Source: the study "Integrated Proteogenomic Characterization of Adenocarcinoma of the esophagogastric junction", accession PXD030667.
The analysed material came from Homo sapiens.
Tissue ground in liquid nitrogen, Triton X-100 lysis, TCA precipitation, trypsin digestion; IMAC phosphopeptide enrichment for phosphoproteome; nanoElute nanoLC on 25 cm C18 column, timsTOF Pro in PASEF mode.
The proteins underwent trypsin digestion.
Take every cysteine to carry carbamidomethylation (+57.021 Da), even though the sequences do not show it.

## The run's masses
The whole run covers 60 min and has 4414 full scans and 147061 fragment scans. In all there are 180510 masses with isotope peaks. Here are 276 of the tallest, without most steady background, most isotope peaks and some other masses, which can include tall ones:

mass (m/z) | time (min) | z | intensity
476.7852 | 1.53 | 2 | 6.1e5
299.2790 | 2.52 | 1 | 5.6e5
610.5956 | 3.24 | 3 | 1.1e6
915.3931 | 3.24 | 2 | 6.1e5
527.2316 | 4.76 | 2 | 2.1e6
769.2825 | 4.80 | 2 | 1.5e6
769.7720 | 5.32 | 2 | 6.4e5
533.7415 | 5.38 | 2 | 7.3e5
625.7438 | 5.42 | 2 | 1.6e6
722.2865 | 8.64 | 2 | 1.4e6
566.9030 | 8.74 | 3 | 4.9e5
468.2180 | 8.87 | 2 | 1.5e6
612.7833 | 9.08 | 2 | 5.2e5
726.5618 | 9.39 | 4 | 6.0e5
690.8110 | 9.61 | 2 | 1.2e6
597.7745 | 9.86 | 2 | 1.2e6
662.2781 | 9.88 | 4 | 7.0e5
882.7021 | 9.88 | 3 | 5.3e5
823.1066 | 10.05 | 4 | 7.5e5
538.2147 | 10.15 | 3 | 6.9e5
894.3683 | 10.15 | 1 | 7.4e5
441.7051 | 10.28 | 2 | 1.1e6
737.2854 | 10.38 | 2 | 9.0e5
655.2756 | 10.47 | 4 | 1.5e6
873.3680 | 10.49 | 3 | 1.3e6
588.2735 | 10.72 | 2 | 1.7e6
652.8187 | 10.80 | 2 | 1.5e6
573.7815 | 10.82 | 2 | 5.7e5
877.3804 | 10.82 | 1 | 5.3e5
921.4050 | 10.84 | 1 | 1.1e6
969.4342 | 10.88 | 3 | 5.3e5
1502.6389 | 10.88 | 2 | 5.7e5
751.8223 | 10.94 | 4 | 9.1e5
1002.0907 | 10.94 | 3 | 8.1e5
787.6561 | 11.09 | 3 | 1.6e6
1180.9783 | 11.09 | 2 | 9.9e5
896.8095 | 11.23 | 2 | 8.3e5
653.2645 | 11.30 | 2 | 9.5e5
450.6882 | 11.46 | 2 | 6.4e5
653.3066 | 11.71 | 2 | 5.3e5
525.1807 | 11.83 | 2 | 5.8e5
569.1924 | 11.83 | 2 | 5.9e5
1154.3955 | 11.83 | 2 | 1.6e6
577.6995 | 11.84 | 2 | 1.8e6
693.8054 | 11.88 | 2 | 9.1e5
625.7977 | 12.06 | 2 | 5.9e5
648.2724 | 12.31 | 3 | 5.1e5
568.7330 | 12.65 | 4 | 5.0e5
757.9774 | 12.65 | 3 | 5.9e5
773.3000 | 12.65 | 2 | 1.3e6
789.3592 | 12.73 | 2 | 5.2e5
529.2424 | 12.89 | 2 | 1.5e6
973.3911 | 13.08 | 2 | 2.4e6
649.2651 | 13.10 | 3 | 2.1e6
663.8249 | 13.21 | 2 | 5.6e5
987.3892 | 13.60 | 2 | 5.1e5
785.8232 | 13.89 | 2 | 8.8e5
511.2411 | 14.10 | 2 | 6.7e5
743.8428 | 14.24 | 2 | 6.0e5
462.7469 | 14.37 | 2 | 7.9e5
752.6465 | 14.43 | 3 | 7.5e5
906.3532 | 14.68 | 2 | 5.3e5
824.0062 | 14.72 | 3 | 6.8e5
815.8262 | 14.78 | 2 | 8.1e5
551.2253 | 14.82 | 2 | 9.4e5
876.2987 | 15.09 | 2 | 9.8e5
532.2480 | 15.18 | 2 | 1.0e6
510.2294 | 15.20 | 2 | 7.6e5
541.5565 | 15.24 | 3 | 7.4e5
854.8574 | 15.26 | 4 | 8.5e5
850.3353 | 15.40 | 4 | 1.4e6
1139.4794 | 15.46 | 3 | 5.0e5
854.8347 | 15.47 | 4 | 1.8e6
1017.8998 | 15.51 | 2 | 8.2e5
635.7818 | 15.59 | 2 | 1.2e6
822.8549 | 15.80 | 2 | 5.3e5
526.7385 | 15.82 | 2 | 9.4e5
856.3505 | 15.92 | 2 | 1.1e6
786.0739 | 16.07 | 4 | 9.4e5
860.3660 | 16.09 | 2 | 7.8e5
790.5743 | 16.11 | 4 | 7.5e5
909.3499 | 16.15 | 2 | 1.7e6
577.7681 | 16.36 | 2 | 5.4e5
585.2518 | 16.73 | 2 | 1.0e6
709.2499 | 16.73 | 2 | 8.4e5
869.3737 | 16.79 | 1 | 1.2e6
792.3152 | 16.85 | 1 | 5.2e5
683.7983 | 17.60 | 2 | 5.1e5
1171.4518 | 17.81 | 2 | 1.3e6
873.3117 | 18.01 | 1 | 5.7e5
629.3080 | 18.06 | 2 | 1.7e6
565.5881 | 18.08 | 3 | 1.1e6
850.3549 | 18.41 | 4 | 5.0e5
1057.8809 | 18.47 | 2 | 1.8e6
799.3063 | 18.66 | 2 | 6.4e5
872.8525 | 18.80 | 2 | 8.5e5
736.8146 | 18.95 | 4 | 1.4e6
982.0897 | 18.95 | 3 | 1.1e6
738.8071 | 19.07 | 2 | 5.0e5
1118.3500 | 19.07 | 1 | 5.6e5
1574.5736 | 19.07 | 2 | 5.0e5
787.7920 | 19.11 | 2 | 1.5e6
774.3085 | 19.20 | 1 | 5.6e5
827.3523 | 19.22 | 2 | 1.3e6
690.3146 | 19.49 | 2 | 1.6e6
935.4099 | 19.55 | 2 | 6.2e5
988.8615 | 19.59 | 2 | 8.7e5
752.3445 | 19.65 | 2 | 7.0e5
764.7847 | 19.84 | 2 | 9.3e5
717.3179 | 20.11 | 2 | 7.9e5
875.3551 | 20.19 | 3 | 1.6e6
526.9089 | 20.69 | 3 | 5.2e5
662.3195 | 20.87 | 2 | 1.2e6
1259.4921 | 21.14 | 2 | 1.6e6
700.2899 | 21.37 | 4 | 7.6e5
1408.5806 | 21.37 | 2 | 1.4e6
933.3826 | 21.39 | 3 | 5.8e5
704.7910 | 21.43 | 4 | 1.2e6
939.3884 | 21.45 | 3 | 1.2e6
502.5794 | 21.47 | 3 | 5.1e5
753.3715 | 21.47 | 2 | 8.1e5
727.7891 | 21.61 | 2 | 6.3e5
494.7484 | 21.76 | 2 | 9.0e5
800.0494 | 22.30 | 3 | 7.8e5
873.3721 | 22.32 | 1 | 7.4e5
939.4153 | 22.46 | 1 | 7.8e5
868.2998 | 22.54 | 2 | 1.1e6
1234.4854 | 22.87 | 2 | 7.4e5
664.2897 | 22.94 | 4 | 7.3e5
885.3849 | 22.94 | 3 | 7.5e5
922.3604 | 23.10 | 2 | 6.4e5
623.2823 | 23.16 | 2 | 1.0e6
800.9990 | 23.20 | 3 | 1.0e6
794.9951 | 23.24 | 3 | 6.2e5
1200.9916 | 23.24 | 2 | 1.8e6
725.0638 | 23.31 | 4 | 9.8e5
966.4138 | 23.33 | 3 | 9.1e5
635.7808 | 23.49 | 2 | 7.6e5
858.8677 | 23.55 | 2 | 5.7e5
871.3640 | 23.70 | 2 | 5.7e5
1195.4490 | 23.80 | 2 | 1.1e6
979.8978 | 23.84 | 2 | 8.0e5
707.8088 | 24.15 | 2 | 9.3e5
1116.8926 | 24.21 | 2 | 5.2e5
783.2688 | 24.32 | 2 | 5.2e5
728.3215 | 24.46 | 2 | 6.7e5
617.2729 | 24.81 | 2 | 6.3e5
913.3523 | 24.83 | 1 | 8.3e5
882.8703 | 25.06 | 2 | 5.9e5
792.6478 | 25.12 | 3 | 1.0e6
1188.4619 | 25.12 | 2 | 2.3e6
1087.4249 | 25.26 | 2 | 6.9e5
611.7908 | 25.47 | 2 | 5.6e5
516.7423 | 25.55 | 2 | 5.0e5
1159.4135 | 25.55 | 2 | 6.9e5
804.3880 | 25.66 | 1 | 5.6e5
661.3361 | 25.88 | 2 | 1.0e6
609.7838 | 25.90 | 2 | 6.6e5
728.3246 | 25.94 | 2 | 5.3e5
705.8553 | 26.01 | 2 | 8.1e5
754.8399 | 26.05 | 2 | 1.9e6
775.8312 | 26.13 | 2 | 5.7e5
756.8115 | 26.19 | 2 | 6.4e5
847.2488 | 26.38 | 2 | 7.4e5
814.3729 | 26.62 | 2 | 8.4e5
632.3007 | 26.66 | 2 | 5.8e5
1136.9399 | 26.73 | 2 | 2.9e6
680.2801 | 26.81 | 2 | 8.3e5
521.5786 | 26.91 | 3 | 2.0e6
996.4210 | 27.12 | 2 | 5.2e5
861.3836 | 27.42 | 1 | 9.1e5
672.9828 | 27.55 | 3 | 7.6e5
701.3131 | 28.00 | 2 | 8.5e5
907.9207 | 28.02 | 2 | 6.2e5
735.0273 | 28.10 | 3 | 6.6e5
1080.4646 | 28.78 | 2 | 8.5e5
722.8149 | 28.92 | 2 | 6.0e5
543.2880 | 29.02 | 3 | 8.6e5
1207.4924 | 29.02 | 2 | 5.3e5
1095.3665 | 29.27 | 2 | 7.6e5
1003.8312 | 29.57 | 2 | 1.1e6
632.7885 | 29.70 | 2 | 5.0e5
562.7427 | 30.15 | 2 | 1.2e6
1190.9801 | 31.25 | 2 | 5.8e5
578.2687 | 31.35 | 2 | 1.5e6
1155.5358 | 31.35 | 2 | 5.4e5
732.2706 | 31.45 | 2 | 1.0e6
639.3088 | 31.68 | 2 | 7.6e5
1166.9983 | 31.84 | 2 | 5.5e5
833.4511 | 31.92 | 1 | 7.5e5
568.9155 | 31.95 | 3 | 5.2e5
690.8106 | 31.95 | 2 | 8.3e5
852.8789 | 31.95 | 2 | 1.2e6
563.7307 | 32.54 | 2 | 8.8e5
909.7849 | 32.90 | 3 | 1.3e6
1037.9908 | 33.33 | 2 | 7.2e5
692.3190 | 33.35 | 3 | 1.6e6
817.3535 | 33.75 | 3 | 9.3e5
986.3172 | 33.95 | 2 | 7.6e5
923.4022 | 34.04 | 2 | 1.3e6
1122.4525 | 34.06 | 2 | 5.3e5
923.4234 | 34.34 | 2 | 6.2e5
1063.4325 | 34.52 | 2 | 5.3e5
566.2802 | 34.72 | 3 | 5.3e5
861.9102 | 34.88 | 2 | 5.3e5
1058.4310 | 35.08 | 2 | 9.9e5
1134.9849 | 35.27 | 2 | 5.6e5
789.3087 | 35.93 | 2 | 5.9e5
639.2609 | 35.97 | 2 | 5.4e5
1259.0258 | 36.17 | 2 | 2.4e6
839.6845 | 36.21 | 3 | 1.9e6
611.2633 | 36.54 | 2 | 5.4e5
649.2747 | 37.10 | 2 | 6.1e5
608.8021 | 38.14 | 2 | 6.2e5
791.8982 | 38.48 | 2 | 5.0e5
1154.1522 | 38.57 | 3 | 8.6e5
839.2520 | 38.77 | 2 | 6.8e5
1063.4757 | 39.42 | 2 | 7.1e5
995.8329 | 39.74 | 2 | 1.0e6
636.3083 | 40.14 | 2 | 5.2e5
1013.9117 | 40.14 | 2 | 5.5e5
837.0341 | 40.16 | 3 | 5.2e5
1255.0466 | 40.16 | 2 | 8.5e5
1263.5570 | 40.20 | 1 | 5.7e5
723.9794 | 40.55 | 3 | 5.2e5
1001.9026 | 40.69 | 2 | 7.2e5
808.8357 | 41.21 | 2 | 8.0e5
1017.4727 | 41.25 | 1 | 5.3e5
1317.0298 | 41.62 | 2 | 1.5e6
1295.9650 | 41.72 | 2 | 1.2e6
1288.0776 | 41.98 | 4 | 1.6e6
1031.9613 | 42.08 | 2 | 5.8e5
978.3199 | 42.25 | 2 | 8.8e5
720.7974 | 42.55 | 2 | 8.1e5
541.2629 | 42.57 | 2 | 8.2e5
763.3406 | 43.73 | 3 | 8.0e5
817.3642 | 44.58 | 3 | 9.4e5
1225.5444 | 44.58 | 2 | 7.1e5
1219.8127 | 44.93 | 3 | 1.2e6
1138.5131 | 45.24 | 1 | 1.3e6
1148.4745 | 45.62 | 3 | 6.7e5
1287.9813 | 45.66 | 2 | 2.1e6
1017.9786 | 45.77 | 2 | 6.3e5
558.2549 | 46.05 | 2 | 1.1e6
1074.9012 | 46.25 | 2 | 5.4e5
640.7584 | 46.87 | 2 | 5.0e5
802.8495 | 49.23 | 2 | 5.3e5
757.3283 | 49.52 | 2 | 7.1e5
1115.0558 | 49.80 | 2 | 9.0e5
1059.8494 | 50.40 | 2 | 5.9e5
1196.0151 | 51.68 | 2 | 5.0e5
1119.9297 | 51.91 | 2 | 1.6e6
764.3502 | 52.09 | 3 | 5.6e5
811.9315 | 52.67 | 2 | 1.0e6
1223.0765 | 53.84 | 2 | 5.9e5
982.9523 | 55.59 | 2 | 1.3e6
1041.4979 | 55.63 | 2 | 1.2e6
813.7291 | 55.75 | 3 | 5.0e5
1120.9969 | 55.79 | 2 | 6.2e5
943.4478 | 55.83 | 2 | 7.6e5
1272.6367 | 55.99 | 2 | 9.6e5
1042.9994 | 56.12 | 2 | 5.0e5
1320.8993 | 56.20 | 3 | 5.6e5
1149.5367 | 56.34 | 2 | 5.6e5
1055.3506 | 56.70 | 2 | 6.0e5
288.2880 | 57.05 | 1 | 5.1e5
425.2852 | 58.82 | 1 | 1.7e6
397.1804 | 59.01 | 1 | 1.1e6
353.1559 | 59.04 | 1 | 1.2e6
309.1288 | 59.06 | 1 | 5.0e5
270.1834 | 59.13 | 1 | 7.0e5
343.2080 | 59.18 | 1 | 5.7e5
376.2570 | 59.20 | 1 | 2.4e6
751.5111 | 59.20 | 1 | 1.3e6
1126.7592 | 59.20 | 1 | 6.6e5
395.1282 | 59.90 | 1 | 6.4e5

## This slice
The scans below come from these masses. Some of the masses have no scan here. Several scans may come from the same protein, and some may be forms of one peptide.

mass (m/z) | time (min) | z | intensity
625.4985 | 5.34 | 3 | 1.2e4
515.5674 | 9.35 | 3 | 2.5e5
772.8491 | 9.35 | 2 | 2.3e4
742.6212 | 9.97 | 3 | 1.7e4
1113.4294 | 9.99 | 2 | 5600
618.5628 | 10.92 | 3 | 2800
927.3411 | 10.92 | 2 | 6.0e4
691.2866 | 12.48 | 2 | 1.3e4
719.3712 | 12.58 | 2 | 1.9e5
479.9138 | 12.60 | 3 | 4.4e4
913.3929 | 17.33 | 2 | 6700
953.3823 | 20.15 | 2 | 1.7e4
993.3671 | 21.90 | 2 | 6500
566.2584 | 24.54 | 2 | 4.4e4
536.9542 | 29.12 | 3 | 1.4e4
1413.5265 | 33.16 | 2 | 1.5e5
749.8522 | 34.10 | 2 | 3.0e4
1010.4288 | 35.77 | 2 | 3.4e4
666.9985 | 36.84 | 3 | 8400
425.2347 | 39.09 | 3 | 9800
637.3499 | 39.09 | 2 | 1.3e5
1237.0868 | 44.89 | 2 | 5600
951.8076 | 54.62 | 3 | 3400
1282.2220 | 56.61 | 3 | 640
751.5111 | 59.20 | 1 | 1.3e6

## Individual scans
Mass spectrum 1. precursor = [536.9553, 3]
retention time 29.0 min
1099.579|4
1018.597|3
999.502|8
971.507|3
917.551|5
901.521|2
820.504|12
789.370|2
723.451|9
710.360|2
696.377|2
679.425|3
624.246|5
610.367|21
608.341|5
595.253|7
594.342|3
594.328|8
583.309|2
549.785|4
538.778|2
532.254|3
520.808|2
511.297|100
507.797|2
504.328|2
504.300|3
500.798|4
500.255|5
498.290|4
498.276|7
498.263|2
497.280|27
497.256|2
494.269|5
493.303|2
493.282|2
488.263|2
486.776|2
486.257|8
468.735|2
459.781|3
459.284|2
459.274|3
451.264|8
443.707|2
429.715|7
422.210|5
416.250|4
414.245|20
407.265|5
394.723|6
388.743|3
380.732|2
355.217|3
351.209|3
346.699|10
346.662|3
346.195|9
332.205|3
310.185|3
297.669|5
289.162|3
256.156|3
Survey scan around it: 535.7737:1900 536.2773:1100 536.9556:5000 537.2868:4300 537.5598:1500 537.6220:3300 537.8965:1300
Fragment matches: 511.297 = y5, 256.156 = y5^2, 610.367 = y6, 723.451 = y7, 820.504 = y8, 917.551 = y9, 459.284 = y9^2, 414.245 = b3, 595.253 = b4, 346.662 = b5^2, 789.370 = b6, 443.707 = b7^2, 999.502 = b8, 500.255 = b8^2, 549.785 = b9^2, 494.269 = y5-NH3, 497.280 = b4-H3PO4, 594.342 = b5-H3PO4, 297.669 = b5-H3PO4^2, 346.195 = b6-H3PO4^2, 394.723 = b7-H3PO4^2, 901.521 = b8-H3PO4, 451.264 = b8-H3PO4^2, 500.798 = b9-H3PO4^2, 971.507 = a8, 504.300 = p-H3PO4^3, 407.265 = PPLV internal
Interpretation: RKET[Phospho]PPPLVPPAAR - high, 99%

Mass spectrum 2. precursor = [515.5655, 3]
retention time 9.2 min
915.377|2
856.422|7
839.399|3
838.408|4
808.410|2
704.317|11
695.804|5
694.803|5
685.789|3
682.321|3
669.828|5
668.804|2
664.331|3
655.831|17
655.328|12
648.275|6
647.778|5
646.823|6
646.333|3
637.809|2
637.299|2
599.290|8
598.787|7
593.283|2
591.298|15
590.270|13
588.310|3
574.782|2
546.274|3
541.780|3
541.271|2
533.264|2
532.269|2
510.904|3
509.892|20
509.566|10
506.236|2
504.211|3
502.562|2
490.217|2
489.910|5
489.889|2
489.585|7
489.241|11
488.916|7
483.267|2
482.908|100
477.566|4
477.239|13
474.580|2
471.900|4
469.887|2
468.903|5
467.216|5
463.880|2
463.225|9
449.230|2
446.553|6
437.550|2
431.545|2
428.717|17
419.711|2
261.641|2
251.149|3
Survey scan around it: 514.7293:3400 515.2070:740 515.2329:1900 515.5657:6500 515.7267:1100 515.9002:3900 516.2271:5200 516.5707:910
Fragment matches: 856.422 = y7, 428.717 = y7^2, 590.270 = y9^2, 647.778 = y10^2, 704.317 = y11^2, 251.149 = b2, 261.641 = b4^2, 915.377 = b7, 685.789 = b11^2, 838.408 = y7-H2O, 839.399 = y7-NH3, 419.711 = y7-H2O^2, 463.225 = y8-H3PO4^2, 541.271 = y9-H3PO4^2, 598.787 = y10-H3PO4^2, 655.328 = y11-H3PO4^2, 695.804 = y11-NH3^2, 591.298 = b5-H3PO4, 482.908 = p-H3PO4^3, 509.566 = p-H2O^3, 509.892 = p-NH3^3, 599.290 = y10-H3PO4^2 isotope, 648.275 = y10^2 isotope, 655.831 = y11-H3PO4^2 isotope
Interpretation: HLDRS[Phospho]PESDRPR - high, 99%

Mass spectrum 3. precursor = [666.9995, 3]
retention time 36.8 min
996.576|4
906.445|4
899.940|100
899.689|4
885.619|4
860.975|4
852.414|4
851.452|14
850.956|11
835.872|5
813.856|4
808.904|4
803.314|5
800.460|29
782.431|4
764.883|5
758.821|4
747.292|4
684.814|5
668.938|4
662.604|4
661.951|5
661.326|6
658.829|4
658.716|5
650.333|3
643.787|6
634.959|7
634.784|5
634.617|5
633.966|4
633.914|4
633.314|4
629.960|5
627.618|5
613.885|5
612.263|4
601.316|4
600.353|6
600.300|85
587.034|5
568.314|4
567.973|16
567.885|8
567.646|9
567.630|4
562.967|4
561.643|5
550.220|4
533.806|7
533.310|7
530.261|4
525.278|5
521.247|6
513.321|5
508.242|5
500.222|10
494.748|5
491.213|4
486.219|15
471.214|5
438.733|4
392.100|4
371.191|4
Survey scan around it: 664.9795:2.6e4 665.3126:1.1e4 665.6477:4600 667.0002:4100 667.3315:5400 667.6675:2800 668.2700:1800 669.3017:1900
Fragment matches: 800.460 = y7, 996.576 = y9, 899.940 = y16^2, 600.300 = y16^3, 633.314 = y17^3, 643.787 = b12^2, 850.956 = y16-H3PO4^2, 634.784 = b12-H2O^2, 661.326 = p-NH3^3, 371.191 = VPSS internal, 851.452 = y16-H3PO4^2 isotope
Interpretation: TVPSSVHQS[Phospho]PVSSLQPIR - low, 55%

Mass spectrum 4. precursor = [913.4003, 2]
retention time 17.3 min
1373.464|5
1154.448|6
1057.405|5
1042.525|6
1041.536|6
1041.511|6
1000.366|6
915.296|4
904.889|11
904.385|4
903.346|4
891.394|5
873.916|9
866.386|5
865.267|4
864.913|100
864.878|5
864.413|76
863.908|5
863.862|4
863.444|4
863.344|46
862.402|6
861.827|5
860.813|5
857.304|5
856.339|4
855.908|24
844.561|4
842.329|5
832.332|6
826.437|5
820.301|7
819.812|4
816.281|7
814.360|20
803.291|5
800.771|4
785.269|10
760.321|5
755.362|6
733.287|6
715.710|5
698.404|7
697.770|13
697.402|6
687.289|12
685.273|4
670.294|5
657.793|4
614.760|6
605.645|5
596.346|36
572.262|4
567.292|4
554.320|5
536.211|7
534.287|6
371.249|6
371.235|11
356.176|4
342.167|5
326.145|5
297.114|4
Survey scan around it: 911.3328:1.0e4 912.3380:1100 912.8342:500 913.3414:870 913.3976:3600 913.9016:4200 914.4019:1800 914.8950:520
Fragment matches: 371.235 = y3, 596.346 = y6, 697.402 = y7, 826.437 = y8, 1041.536 = y10, 785.269 = b7, 1000.366 = b9, 342.167 = b3-NH3, 572.262 = b6-H3PO4, 687.289 = b7-H3PO4, 864.413 = p-H3PO4^2, 904.385 = p-H2O^2, 904.889 = p-NH3^2, 864.913 = p-H3PO4^2 isotope
Interpretation: KTESGS[Phospho]DQSETPGAPVR - low, 55%; alternatively KTES[Phospho]GSDQSETPGAPVR - very low, 25%; alternatively KT[Phospho]ESGSDQSETPGAPVR - very low, 5%

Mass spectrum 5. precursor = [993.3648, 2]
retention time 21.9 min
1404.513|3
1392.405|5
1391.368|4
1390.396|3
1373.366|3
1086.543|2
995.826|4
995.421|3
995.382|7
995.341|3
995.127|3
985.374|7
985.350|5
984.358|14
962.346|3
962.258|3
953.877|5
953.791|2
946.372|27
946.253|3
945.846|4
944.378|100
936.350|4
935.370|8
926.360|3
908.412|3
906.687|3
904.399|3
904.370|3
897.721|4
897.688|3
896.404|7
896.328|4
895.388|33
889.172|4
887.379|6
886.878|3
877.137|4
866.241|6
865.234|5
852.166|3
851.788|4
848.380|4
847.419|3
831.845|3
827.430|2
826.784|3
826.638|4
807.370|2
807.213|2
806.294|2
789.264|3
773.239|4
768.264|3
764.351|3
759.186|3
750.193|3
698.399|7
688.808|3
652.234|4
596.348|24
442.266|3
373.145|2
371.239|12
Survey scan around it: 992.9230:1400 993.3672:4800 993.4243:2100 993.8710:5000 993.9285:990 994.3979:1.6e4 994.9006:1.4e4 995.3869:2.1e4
Fragment matches: 371.239 = y3, 596.348 = y6, 865.234 = b7, 1390.396 = b11, 652.234 = b6-H3PO4, 1373.366 = b11-NH3, 944.378 = p-H3PO4^2, 984.358 = p-H2O^2
Interpretation: KTES[Phospho]GS[Phospho]DQSET[Phospho]PGAPVR - very low, 15%; alternatively KTES[Phospho]GS[Phospho]DQS[Phospho]ETPGAPVR - very low, 10%; alternatively KT[Phospho]ESGS[Phospho]DQSET[Phospho]PGAPVR - very low, 10%; alternatively KT[Phospho]ESGS[Phospho]DQS[Phospho]ETPGAPVR - very low, 5%

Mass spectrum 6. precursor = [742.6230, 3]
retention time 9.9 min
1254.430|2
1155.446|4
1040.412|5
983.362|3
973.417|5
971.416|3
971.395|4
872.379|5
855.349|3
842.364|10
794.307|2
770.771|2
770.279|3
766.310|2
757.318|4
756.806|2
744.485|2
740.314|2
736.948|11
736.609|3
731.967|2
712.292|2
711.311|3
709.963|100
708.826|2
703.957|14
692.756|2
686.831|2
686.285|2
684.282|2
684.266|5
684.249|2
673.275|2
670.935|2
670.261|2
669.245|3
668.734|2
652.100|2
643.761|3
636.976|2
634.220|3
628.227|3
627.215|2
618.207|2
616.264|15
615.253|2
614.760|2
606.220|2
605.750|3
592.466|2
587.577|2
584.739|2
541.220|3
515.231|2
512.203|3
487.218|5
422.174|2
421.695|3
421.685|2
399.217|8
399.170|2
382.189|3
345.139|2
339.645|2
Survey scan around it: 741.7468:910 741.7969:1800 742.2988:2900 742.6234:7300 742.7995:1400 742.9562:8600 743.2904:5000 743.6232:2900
Fragment matches: 399.217 = y3, 872.379 = y7, 973.417 = y8, 487.218 = y8^2, 628.227 = y10^2, 692.756 = y11^2, 616.264 = b5, 842.364 = b7, 421.685 = b7^2, 971.416 = b8, 627.215 = b10^2, 382.189 = y3-NH3, 855.349 = y7-NH3, 643.761 = y11-H3PO4^2, 684.249 = y11-NH3^2, 756.806 = y13-H3PO4^2, 1040.412 = b9-H3PO4, 1155.446 = b10-H3PO4, 618.207 = b10-H2O^2, 668.734 = b11-H2O^2, 709.963 = p-H3PO4^3, 736.609 = p-H2O^3, 736.948 = p-NH3^3, 345.139 = TQD internal
Interpretation: SERENPEES[Phospho]DTETQDHSR - fairly high, 90%

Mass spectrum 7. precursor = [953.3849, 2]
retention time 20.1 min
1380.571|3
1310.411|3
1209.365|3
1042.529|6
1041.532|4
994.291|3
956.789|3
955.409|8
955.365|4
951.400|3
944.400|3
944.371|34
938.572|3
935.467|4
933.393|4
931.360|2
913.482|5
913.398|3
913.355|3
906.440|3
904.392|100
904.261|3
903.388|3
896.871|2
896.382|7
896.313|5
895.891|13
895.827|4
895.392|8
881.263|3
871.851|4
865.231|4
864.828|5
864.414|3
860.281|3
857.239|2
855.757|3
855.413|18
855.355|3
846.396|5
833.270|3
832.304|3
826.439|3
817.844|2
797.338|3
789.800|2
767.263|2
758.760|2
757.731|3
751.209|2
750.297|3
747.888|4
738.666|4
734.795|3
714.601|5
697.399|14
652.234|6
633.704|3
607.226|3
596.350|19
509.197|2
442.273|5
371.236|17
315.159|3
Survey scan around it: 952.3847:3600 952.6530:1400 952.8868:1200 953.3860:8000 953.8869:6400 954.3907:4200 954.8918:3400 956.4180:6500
Fragment matches: 371.236 = y3, 442.273 = y4, 596.350 = y6, 697.399 = y7, 826.439 = y8, 913.482 = y9, 1041.532 = y10, 1380.571 = y13, 865.231 = b7, 1209.365 = b10, 1310.411 = b11, 652.234 = b6-H3PO4, 767.263 = b7-H3PO4, 904.392 = p-H3PO4^2, 944.371 = p-H2O^2
Interpretation: KTES[Phospho]GS[Phospho]DQSETPGAPVR - medium, 65%; alternatively KT[Phospho]ESGS[Phospho]DQSETPGAPVR - very low, 35%

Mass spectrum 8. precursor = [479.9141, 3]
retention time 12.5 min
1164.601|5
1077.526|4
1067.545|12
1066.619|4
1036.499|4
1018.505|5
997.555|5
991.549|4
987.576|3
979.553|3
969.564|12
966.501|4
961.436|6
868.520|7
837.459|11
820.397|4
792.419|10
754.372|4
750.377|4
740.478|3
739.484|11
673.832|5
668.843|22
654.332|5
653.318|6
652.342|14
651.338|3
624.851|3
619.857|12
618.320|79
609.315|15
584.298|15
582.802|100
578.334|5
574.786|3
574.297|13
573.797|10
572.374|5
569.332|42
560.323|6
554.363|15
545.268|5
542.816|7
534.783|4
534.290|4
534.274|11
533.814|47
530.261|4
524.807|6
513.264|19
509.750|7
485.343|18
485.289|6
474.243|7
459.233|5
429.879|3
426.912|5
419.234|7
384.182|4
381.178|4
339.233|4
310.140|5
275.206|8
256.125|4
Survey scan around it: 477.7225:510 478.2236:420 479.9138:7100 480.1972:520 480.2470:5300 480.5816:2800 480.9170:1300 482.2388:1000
Fragment matches: 275.206 = y2, 485.343 = y4, 652.342 = y5, 837.459 = y7, 419.234 = y7^2, 966.501 = y8, 1067.545 = y9, 534.274 = y9^2, 1164.601 = y10, 582.802 = y10^2, 618.320 = y11^2, 668.843 = y12^2, 554.363 = y5-H3PO4, 739.484 = y7-H3PO4, 868.520 = y8-H3PO4, 969.564 = y9-H3PO4, 485.289 = y9-H3PO4^2, 1066.619 = y10-H3PO4, 533.814 = y10-H3PO4^2, 573.797 = y10-H2O^2, 574.297 = y10-NH3^2, 569.332 = y11-H3PO4^2, 609.315 = y11-H2O^2, 619.857 = y12-H3PO4^2, 256.125 = b3-H2O, 474.243 = p-NH3^3, 513.264 = PTEGK internal
Interpretation: TTAPTEGKS[Phospho]PLKK - high, 99%

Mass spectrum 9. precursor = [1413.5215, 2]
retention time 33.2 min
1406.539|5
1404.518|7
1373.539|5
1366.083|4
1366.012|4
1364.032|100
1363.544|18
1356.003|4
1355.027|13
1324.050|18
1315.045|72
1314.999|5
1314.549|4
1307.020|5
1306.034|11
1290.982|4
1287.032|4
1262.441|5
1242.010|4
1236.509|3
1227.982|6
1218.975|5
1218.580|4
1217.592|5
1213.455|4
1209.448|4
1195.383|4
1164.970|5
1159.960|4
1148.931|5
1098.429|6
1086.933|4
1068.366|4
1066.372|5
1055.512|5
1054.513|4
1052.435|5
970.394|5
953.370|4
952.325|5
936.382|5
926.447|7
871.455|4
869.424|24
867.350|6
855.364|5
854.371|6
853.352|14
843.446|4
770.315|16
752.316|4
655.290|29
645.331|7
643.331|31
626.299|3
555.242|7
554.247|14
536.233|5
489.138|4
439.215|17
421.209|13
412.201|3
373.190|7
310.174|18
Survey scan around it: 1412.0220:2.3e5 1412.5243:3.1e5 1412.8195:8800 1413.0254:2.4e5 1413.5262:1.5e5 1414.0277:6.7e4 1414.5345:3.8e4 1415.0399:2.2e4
Fragment matches: none
Interpretation: none found

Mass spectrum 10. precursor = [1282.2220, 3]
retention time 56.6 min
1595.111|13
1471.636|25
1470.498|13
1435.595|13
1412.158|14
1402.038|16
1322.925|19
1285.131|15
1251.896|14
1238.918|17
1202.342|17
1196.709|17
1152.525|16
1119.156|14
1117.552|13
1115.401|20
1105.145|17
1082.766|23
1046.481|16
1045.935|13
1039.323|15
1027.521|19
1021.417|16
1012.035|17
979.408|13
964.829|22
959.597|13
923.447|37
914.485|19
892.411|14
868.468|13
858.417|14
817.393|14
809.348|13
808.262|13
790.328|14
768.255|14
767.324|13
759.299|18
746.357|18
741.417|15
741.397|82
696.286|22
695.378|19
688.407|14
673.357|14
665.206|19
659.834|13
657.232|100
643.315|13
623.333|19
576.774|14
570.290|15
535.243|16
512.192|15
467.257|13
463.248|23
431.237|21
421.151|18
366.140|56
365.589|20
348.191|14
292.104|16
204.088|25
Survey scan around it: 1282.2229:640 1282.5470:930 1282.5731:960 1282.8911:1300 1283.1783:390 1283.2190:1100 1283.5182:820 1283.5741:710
Fragment matches: none
Interpretation: unidentified

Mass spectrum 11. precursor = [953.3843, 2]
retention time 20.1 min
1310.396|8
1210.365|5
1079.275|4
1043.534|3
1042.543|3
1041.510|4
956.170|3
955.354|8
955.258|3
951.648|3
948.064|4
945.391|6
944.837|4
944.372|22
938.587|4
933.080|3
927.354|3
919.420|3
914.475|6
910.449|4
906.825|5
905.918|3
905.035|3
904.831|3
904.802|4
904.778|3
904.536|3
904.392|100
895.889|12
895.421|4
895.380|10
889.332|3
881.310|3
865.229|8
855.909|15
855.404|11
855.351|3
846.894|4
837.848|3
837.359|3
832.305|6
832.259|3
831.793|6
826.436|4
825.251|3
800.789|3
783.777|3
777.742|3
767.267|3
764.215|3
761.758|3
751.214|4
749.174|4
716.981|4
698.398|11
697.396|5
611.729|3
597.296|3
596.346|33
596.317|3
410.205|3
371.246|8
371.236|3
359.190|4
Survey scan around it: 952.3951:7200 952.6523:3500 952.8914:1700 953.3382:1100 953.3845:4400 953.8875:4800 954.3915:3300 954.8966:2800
Fragment matches: 371.236 = y3, 596.346 = y6, 697.396 = y7, 826.436 = y8, 889.332 = y16^2, 359.190 = b3, 865.229 = b7, 1310.396 = b11, 904.392 = p-H3PO4^2, 944.372 = p-H2O^2
Interpretation: KTES[Phospho]GS[Phospho]DQSETPGAPVR - medium, 80%

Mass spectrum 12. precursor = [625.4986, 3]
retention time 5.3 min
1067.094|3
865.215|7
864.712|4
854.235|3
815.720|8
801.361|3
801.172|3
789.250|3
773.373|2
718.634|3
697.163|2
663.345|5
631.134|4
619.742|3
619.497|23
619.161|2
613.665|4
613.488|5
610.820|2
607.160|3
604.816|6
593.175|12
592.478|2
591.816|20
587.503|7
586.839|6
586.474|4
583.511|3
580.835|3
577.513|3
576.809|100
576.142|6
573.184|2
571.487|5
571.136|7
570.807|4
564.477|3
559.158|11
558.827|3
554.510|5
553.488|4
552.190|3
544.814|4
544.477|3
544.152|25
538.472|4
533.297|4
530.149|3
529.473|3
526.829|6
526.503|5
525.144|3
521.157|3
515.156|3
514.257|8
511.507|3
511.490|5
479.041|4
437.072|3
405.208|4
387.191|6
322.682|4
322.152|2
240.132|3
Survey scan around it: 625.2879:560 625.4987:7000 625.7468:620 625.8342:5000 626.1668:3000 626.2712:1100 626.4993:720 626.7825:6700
Fragment matches: none
Interpretation: no peptide assigned

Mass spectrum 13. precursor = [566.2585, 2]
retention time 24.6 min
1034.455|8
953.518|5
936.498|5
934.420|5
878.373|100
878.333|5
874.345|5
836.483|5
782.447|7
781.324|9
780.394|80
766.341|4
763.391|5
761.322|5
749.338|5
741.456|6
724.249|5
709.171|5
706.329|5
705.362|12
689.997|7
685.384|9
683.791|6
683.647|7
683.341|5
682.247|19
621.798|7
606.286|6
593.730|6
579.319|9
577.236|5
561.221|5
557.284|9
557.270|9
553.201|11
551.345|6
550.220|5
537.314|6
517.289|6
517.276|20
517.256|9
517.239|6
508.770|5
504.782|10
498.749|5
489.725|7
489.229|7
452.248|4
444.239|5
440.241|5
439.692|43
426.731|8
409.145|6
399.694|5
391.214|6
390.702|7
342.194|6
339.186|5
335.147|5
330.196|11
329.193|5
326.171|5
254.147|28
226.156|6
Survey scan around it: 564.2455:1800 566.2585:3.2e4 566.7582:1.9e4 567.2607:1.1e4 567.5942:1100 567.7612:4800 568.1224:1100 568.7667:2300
Fragment matches: 329.193 = y3, 682.247 = y6, 781.324 = y7, 878.373 = y8, 439.692 = y8^2, 489.229 = y9^2, 1034.455 = y10, 254.147 = b3, 579.319 = b6, 683.341 = y7-H3PO4, 780.394 = y8-H3PO4, 390.702 = y8-H3PO4^2, 440.241 = y9-H3PO4^2, 936.498 = y10-H3PO4, 705.362 = b8-H3PO4, 226.156 = a3, 517.276 = p-H3PO4^2, 326.171 = PVE internal
Interpretation: PGVPVEGS[Phospho]PGR - high, 99%

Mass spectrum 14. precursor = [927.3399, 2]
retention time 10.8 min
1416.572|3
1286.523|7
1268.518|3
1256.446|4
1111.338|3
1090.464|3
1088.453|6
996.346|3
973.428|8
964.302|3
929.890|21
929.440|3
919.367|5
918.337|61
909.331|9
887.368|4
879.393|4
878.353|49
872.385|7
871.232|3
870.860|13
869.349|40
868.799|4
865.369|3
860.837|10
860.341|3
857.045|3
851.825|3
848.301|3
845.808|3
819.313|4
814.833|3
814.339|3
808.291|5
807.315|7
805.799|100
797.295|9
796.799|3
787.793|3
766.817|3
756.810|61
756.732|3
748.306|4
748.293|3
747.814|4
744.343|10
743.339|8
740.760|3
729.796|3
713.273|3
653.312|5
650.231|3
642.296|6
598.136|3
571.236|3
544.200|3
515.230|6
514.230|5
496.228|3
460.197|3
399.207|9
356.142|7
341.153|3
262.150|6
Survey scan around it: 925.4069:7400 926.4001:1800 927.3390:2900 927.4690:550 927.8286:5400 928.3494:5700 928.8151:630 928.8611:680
Against scan 6, the neutral mass is about 372.18 Da lighter. Shared peaks include scan 6's y3, y7 and y8.
Fragment matches: 262.150 = y2, 399.207 = y3, 514.230 = y4, 642.296 = y5, 743.339 = y6, 872.385 = y7, 973.428 = y8, 1088.453 = y9, 805.799 = y13^2, 1111.338 = b9, 496.228 = y4-H2O, 1286.523 = y11-H3PO4, 756.810 = y13-H3PO4^2, 796.799 = y13-H2O^2, 878.353 = p-H3PO4^2, 918.337 = p-H2O^2, 356.142 = PEE internal, 460.197 = TETQ internal
Interpretation: ENPEES[Phospho]DTETQDHSR - high, 99%

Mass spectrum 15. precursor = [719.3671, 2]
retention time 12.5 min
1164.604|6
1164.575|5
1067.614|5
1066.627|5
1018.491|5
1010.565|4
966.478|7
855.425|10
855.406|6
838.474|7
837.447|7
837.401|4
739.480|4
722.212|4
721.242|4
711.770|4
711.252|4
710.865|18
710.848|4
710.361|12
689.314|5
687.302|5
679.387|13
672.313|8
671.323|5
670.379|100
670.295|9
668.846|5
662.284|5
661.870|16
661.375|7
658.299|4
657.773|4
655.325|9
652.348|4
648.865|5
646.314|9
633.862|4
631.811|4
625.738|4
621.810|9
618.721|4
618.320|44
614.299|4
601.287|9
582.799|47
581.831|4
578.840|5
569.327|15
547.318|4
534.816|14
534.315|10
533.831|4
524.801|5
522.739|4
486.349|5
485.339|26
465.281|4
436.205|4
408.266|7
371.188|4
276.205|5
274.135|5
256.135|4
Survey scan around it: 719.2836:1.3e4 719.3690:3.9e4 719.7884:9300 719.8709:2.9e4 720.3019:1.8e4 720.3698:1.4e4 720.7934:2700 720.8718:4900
Same neutral mass as scan 8, at another charge and at about the same time. The peaks in common include scan 8's y4, y5, y7, y10, y10^2, y11^2 and y12^2.
Fragment matches: 485.339 = y4, 652.348 = y5, 837.447 = y7, 966.478 = y8, 1164.604 = y10, 582.799 = y10^2, 618.320 = y11^2, 668.846 = y12^2, 274.135 = b3, 371.188 = b4, 601.287 = b6, 658.299 = b7, 646.314 = b12^2, 739.480 = y7-H3PO4, 1066.627 = y10-H3PO4, 569.327 = y11-H3PO4^2, 855.425 = b9-H3PO4, 670.379 = p-H3PO4^2, 710.361 = p-H2O^2, 710.865 = p-NH3^2
Interpretation: TTAPTEGKS[Phospho]PLKK - high, 99%

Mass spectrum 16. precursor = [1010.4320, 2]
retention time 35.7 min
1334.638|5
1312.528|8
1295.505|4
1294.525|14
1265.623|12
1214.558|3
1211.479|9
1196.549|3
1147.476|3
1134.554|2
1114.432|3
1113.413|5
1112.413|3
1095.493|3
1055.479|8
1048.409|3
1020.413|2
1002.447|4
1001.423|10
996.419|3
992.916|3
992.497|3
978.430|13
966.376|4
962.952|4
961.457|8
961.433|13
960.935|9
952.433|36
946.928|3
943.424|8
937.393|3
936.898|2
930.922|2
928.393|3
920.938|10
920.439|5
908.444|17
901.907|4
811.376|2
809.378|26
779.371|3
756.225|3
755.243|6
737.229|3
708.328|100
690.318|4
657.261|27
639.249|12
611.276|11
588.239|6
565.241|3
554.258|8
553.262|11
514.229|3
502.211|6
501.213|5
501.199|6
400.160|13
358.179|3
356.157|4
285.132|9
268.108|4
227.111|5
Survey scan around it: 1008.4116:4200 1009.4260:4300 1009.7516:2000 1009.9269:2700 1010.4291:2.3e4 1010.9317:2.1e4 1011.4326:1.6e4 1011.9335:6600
Fragment matches: none
Interpretation: none found

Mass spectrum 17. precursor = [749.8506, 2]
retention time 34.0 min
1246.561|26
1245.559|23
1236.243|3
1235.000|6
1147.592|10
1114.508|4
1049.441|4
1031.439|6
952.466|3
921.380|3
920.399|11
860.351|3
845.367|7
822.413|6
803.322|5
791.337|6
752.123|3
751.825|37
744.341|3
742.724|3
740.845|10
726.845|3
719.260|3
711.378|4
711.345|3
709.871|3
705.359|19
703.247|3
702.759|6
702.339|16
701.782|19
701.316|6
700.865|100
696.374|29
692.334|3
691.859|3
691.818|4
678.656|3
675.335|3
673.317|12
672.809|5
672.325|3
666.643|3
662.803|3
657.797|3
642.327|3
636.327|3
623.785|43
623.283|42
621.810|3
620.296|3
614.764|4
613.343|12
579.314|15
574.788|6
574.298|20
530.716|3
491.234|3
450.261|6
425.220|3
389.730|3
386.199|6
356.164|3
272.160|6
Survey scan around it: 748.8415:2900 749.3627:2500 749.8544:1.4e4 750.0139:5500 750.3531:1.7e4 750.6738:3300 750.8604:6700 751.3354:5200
Compared with scan 13, the neutral mass is about 367.18 Da heavier. Shared peaks include scan 13's b6. Moved by the same mass, divided by the ion's charge: scan 13's y3 to 696.374 (y7 here), y6 to 1049.441 (y10 here), y8 to 1245.559 (y12 here), y8^2 to 623.283 (y12^2 here), y9^2 to 672.809 (y13^2 here).
Fragment matches: 272.160 = y3, 386.199 = y4, 696.374 = y7, 920.399 = y9, 1049.441 = y10, 1245.559 = y12, 623.283 = y12^2, 672.809 = y13^2, 701.316 = y14^2, 579.314 = b6, 636.327 = b7, 803.322 = b8, 662.803 = b13^2, 845.367 = y8-H2O, 822.413 = y9-H3PO4, 1031.439 = y10-H2O, 1147.592 = y12-H3PO4, 574.298 = y12-H3PO4^2, 614.764 = y12-NH3^2, 692.334 = y14-H2O^2, 705.359 = b8-H3PO4, 642.327 = b14-H3PO4^2, 700.865 = p-H3PO4^2, 740.845 = p-H2O^2, 623.785 = y12^2 isotope, 1246.561 = y12 isotope
Interpretation: PGVPVEGS[Phospho]PGRNPGV - high, 99%

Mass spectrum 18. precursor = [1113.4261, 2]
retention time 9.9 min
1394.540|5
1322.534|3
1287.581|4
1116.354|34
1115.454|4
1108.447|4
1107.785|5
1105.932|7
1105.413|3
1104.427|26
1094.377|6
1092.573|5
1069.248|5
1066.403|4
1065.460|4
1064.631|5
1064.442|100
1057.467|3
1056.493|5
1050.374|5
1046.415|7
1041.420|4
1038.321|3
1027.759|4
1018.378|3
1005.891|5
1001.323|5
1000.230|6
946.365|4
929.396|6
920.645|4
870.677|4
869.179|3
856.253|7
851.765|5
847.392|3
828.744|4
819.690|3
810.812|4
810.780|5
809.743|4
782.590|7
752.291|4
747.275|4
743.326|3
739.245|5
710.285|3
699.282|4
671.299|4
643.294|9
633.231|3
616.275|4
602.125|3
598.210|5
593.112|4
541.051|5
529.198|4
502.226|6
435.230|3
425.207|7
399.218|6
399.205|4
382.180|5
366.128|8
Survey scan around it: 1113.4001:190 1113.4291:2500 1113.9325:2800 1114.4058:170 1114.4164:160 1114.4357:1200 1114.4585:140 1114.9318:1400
Fragment matches: 399.205 = y3, 502.226 = b4, 616.275 = b5, 382.180 = y3-NH3, 1064.442 = p-H3PO4^2, 1104.427 = p-H2O^2
Interpretation: SERENPEES[Phospho]DTETQDHSR - very low, 35%; alternatively SERENPEESDT[Phospho]ETQDHSR - very low, 15%; alternatively SERENPEESDTET[Phospho]QDHSR - very low, 5%

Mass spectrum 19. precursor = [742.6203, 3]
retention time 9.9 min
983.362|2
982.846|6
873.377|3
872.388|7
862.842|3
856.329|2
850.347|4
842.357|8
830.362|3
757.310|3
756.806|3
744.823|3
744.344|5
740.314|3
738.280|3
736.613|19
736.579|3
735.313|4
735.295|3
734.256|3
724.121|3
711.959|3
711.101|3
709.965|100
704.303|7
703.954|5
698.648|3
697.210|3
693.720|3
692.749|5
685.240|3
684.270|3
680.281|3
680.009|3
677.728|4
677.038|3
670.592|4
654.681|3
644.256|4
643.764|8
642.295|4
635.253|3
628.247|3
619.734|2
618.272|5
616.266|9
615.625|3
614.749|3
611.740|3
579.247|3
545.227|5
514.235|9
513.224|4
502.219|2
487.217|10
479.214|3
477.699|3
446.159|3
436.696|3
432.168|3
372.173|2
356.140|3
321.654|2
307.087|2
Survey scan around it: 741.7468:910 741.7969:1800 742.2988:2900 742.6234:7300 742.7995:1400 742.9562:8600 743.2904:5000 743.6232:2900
Same precursor as scan 6 and at about the same time. Shared peaks include that scan's b5, b7, y7, y8^2 and y11^2.
Fragment matches: 514.235 = y4, 642.295 = y5, 321.654 = y5^2, 372.173 = y6^2, 872.388 = y7, 436.696 = y7^2, 487.217 = y8^2, 692.749 = y11^2, 670.592 = y16^3, 502.219 = b4, 616.266 = b5, 842.357 = b7, 982.846 = b16^2, 579.247 = y10-H3PO4^2, 643.764 = y11-H3PO4^2, 756.806 = y13-H3PO4^2, 477.699 = b8-NH3^2, 709.965 = p-H3PO4^3, 736.613 = p-H2O^3, 757.310 = y13-H3PO4^2 isotope
Interpretation: SERENPEES[Phospho]DTETQDHSR - high, 98%

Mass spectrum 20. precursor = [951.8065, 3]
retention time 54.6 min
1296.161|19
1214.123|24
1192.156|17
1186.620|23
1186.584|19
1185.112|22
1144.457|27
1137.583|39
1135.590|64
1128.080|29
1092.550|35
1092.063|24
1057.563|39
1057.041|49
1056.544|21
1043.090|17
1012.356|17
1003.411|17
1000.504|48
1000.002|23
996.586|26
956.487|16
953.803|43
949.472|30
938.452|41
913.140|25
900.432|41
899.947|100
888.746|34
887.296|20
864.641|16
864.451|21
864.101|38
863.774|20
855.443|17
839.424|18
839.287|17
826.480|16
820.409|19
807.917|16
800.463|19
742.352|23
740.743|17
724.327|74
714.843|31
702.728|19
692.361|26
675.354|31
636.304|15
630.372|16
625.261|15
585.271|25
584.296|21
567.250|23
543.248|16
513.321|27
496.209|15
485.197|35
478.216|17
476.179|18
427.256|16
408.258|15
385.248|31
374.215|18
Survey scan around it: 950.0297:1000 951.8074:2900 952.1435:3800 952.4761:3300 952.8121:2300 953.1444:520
Fragment matches: 385.248 = y3, 513.321 = y4, 800.463 = y7, 996.586 = y9, 714.843 = y12^2, 807.917 = y14^2, 899.947 = y16^2, 949.472 = y17^2, 1000.002 = y18^2, 1056.544 = y19^2, 1092.063 = y20^2, 1135.590 = y21^2, 1185.112 = y22^2, 863.774 = y24^3, 485.197 = b4, 742.352 = b7, 956.487 = b9, 1043.090 = y20-H3PO4^2, 724.327 = b7-H2O, 938.452 = b9-H2O, 864.101 = y24^3 isotope, 1000.504 = y18^2 isotope, 1057.041 = y19^2 isotope
Interpretation: TYYGVSALTVPSSVHQS[Phospho]PVSSLQPIR - fairly high, 95%

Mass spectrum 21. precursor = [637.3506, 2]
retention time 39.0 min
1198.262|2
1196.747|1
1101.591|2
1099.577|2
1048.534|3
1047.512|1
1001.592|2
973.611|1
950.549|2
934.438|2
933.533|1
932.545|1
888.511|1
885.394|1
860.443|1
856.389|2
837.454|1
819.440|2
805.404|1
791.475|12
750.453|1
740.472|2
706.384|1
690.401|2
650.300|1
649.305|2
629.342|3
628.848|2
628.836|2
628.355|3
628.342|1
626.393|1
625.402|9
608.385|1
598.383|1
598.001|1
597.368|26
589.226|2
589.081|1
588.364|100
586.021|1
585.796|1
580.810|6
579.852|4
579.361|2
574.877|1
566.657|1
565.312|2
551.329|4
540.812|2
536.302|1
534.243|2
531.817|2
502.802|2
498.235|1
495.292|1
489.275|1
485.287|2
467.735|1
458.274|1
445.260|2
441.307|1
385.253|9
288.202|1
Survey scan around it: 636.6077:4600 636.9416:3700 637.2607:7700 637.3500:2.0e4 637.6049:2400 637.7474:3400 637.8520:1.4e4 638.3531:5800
Fragment matches: 288.202 = y2, 385.253 = y3, 649.305 = y5, 805.404 = y6, 934.438 = y7, 467.735 = y7^2, 580.810 = y9^2, 625.402 = b5, 1099.577 = b9, 534.243 = y4-H2O, 551.329 = y5-H3PO4, 531.817 = y9-H3PO4^2, 608.385 = b5-NH3, 791.475 = b7-H3PO4, 588.364 = p-H3PO4^2, 628.355 = p-H2O^2, 628.836 = p-NH3^2, 629.342 = p-NH3^2 isotope
Interpretation: LLLERPS[Phospho]PIR - high, 99%

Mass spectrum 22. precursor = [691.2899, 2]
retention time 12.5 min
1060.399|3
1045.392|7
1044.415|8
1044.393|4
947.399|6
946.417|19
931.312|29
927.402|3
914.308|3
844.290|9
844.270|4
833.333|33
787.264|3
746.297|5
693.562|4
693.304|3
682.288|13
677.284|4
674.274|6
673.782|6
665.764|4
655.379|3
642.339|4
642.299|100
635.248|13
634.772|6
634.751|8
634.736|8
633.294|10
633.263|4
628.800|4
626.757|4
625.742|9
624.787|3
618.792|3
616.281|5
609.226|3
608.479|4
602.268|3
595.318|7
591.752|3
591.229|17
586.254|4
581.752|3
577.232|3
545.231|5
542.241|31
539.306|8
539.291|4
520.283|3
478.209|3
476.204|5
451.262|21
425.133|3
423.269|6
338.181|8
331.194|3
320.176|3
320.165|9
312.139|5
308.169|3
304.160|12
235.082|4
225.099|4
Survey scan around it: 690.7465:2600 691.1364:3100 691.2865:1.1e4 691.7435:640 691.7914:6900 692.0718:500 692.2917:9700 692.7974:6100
Fragment matches: 304.160 = y2, 476.204 = y4, 787.264 = y7, 844.290 = y8, 931.312 = y9, 1044.393 = y10, 591.229 = y11^2, 634.751 = y12^2, 338.181 = b3, 451.262 = b4, 595.318 = b6, 545.231 = y5-H3PO4, 746.297 = y8-H3PO4, 833.333 = y9-H3PO4, 946.417 = y10-H3PO4, 542.241 = y11-H3PO4^2, 625.742 = y12-H2O^2, 320.176 = b3-H2O, 520.283 = b5-H2O, 1060.399 = b11-H2O, 423.269 = a4, 642.299 = p-H3PO4^2, 682.288 = p-H2O^2, 225.099 = SH internal
Interpretation: ISHLSGSGS[Phospho]GDER - fairly high, 85%; alternatively ISHLSGS[Phospho]GSGDER - very low, 10%

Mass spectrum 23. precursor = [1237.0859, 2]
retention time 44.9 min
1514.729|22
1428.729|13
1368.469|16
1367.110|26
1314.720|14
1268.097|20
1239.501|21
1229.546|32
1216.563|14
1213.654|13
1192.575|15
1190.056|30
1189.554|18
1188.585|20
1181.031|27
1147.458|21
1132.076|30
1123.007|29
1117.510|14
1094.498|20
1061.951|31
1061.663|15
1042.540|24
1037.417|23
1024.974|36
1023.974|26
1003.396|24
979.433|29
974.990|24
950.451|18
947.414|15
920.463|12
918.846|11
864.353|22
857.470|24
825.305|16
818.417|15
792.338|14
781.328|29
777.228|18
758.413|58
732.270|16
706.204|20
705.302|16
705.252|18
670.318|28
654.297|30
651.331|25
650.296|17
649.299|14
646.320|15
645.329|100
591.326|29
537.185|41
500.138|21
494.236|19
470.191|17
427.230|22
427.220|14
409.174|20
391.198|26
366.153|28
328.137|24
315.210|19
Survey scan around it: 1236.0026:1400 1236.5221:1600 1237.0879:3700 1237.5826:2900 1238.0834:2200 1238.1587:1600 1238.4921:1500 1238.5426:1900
Fragment matches: 645.329 = y6, 758.413 = y7, 857.470 = y8, 1213.654 = y11, 1314.720 = y12, 1428.729 = y13, 1023.974 = y18^2, 427.230 = b4, 974.990 = y18-H3PO4^2, 1192.575 = y21-H2O^2, 818.417 = b8-H3PO4
Interpretation: AQNLPQS[Phospho]PENTDLQVIPGSQTR - fairly high, 85%

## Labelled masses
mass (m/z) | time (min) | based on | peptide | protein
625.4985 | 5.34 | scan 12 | unlabelled | -
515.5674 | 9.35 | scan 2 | HLDRS[Phospho]PESDRPR | RBM15
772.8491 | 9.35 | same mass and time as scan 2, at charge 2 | HLDRS[Phospho]PESDRPR | RBM15
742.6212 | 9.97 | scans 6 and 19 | SERENPEES[Phospho]DTETQDHSR | OSBPL5
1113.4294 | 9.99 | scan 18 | SERENPEES[Phospho]DTETQDHSR (only a guess) | OSBPL5, if the peptide is right
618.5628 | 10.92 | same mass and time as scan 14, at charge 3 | ENPEES[Phospho]DTETQDHSR | OSBPL5
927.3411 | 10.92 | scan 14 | ENPEES[Phospho]DTETQDHSR | OSBPL5
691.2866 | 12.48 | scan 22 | ISHLSGSGS[Phospho]GDER (site uncertain) | RBM15
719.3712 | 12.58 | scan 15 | TTAPTEGKS[Phospho]PLKK | RBM15
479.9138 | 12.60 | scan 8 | TTAPTEGKS[Phospho]PLKK | RBM15
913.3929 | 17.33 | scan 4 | KTESGS[Phospho]DQSETPGAPVR (site uncertain) | OSBPL5
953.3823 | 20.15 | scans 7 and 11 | KTES[Phospho]GS[Phospho]DQSETPGAPVR (uncertain) | OSBPL5, if the peptide is right
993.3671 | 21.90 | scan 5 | KTES[Phospho]GS[Phospho]DQSET[Phospho]PGAPVR (only a guess) | OSBPL5, if the peptide is right
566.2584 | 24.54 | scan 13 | PGVPVEGS[Phospho]PGR | CNNM3
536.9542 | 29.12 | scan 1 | RKET[Phospho]PPPLVPPAAR | WDR77
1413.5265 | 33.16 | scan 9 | unlabelled | -
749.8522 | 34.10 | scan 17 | PGVPVEGS[Phospho]PGRNPGV | CNNM3
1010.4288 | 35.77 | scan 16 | unlabelled | -
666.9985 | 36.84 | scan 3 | TVPSSVHQS[Phospho]PVSSLQPIR (uncertain) | CNNM3, if the peptide is right
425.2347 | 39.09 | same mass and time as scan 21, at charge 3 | LLLERPS[Phospho]PIR | RBM15
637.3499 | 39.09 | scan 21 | LLLERPS[Phospho]PIR | RBM15
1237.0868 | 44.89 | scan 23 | AQNLPQS[Phospho]PENTDLQVIPGSQTR | CNNM3
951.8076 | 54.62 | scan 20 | TYYGVSALTVPSSVHQS[Phospho]PVSSLQPIR | CNNM3
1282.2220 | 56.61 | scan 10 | unlabelled | -
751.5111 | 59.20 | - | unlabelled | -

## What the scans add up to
- Scans 2, 8, 15, 21 and 22: 4 peptides of RNA-binding protein 15 (RBM15, Q96T37). These scans cover residues 204-216, 652-663, 694-703 and 733-745 of its 977 residues.
- Scans 4, 6, 7, 14 and 19: 3 peptides of Oxysterol-binding protein-related protein 5 (OSBPL5, Q9H0X9). These scans cover residues 304-338 of its 879 residues. Scans 5, 11 and 18 may belong here too.
- Scans 13, 17, 20 and 23: 4 peptides of Metal transporter CNNM3 (CNNM3, Q8NE01). These scans cover residues 583-608, 655-676 and 693-707 of its 707 residues. Scan 3 may belong here too.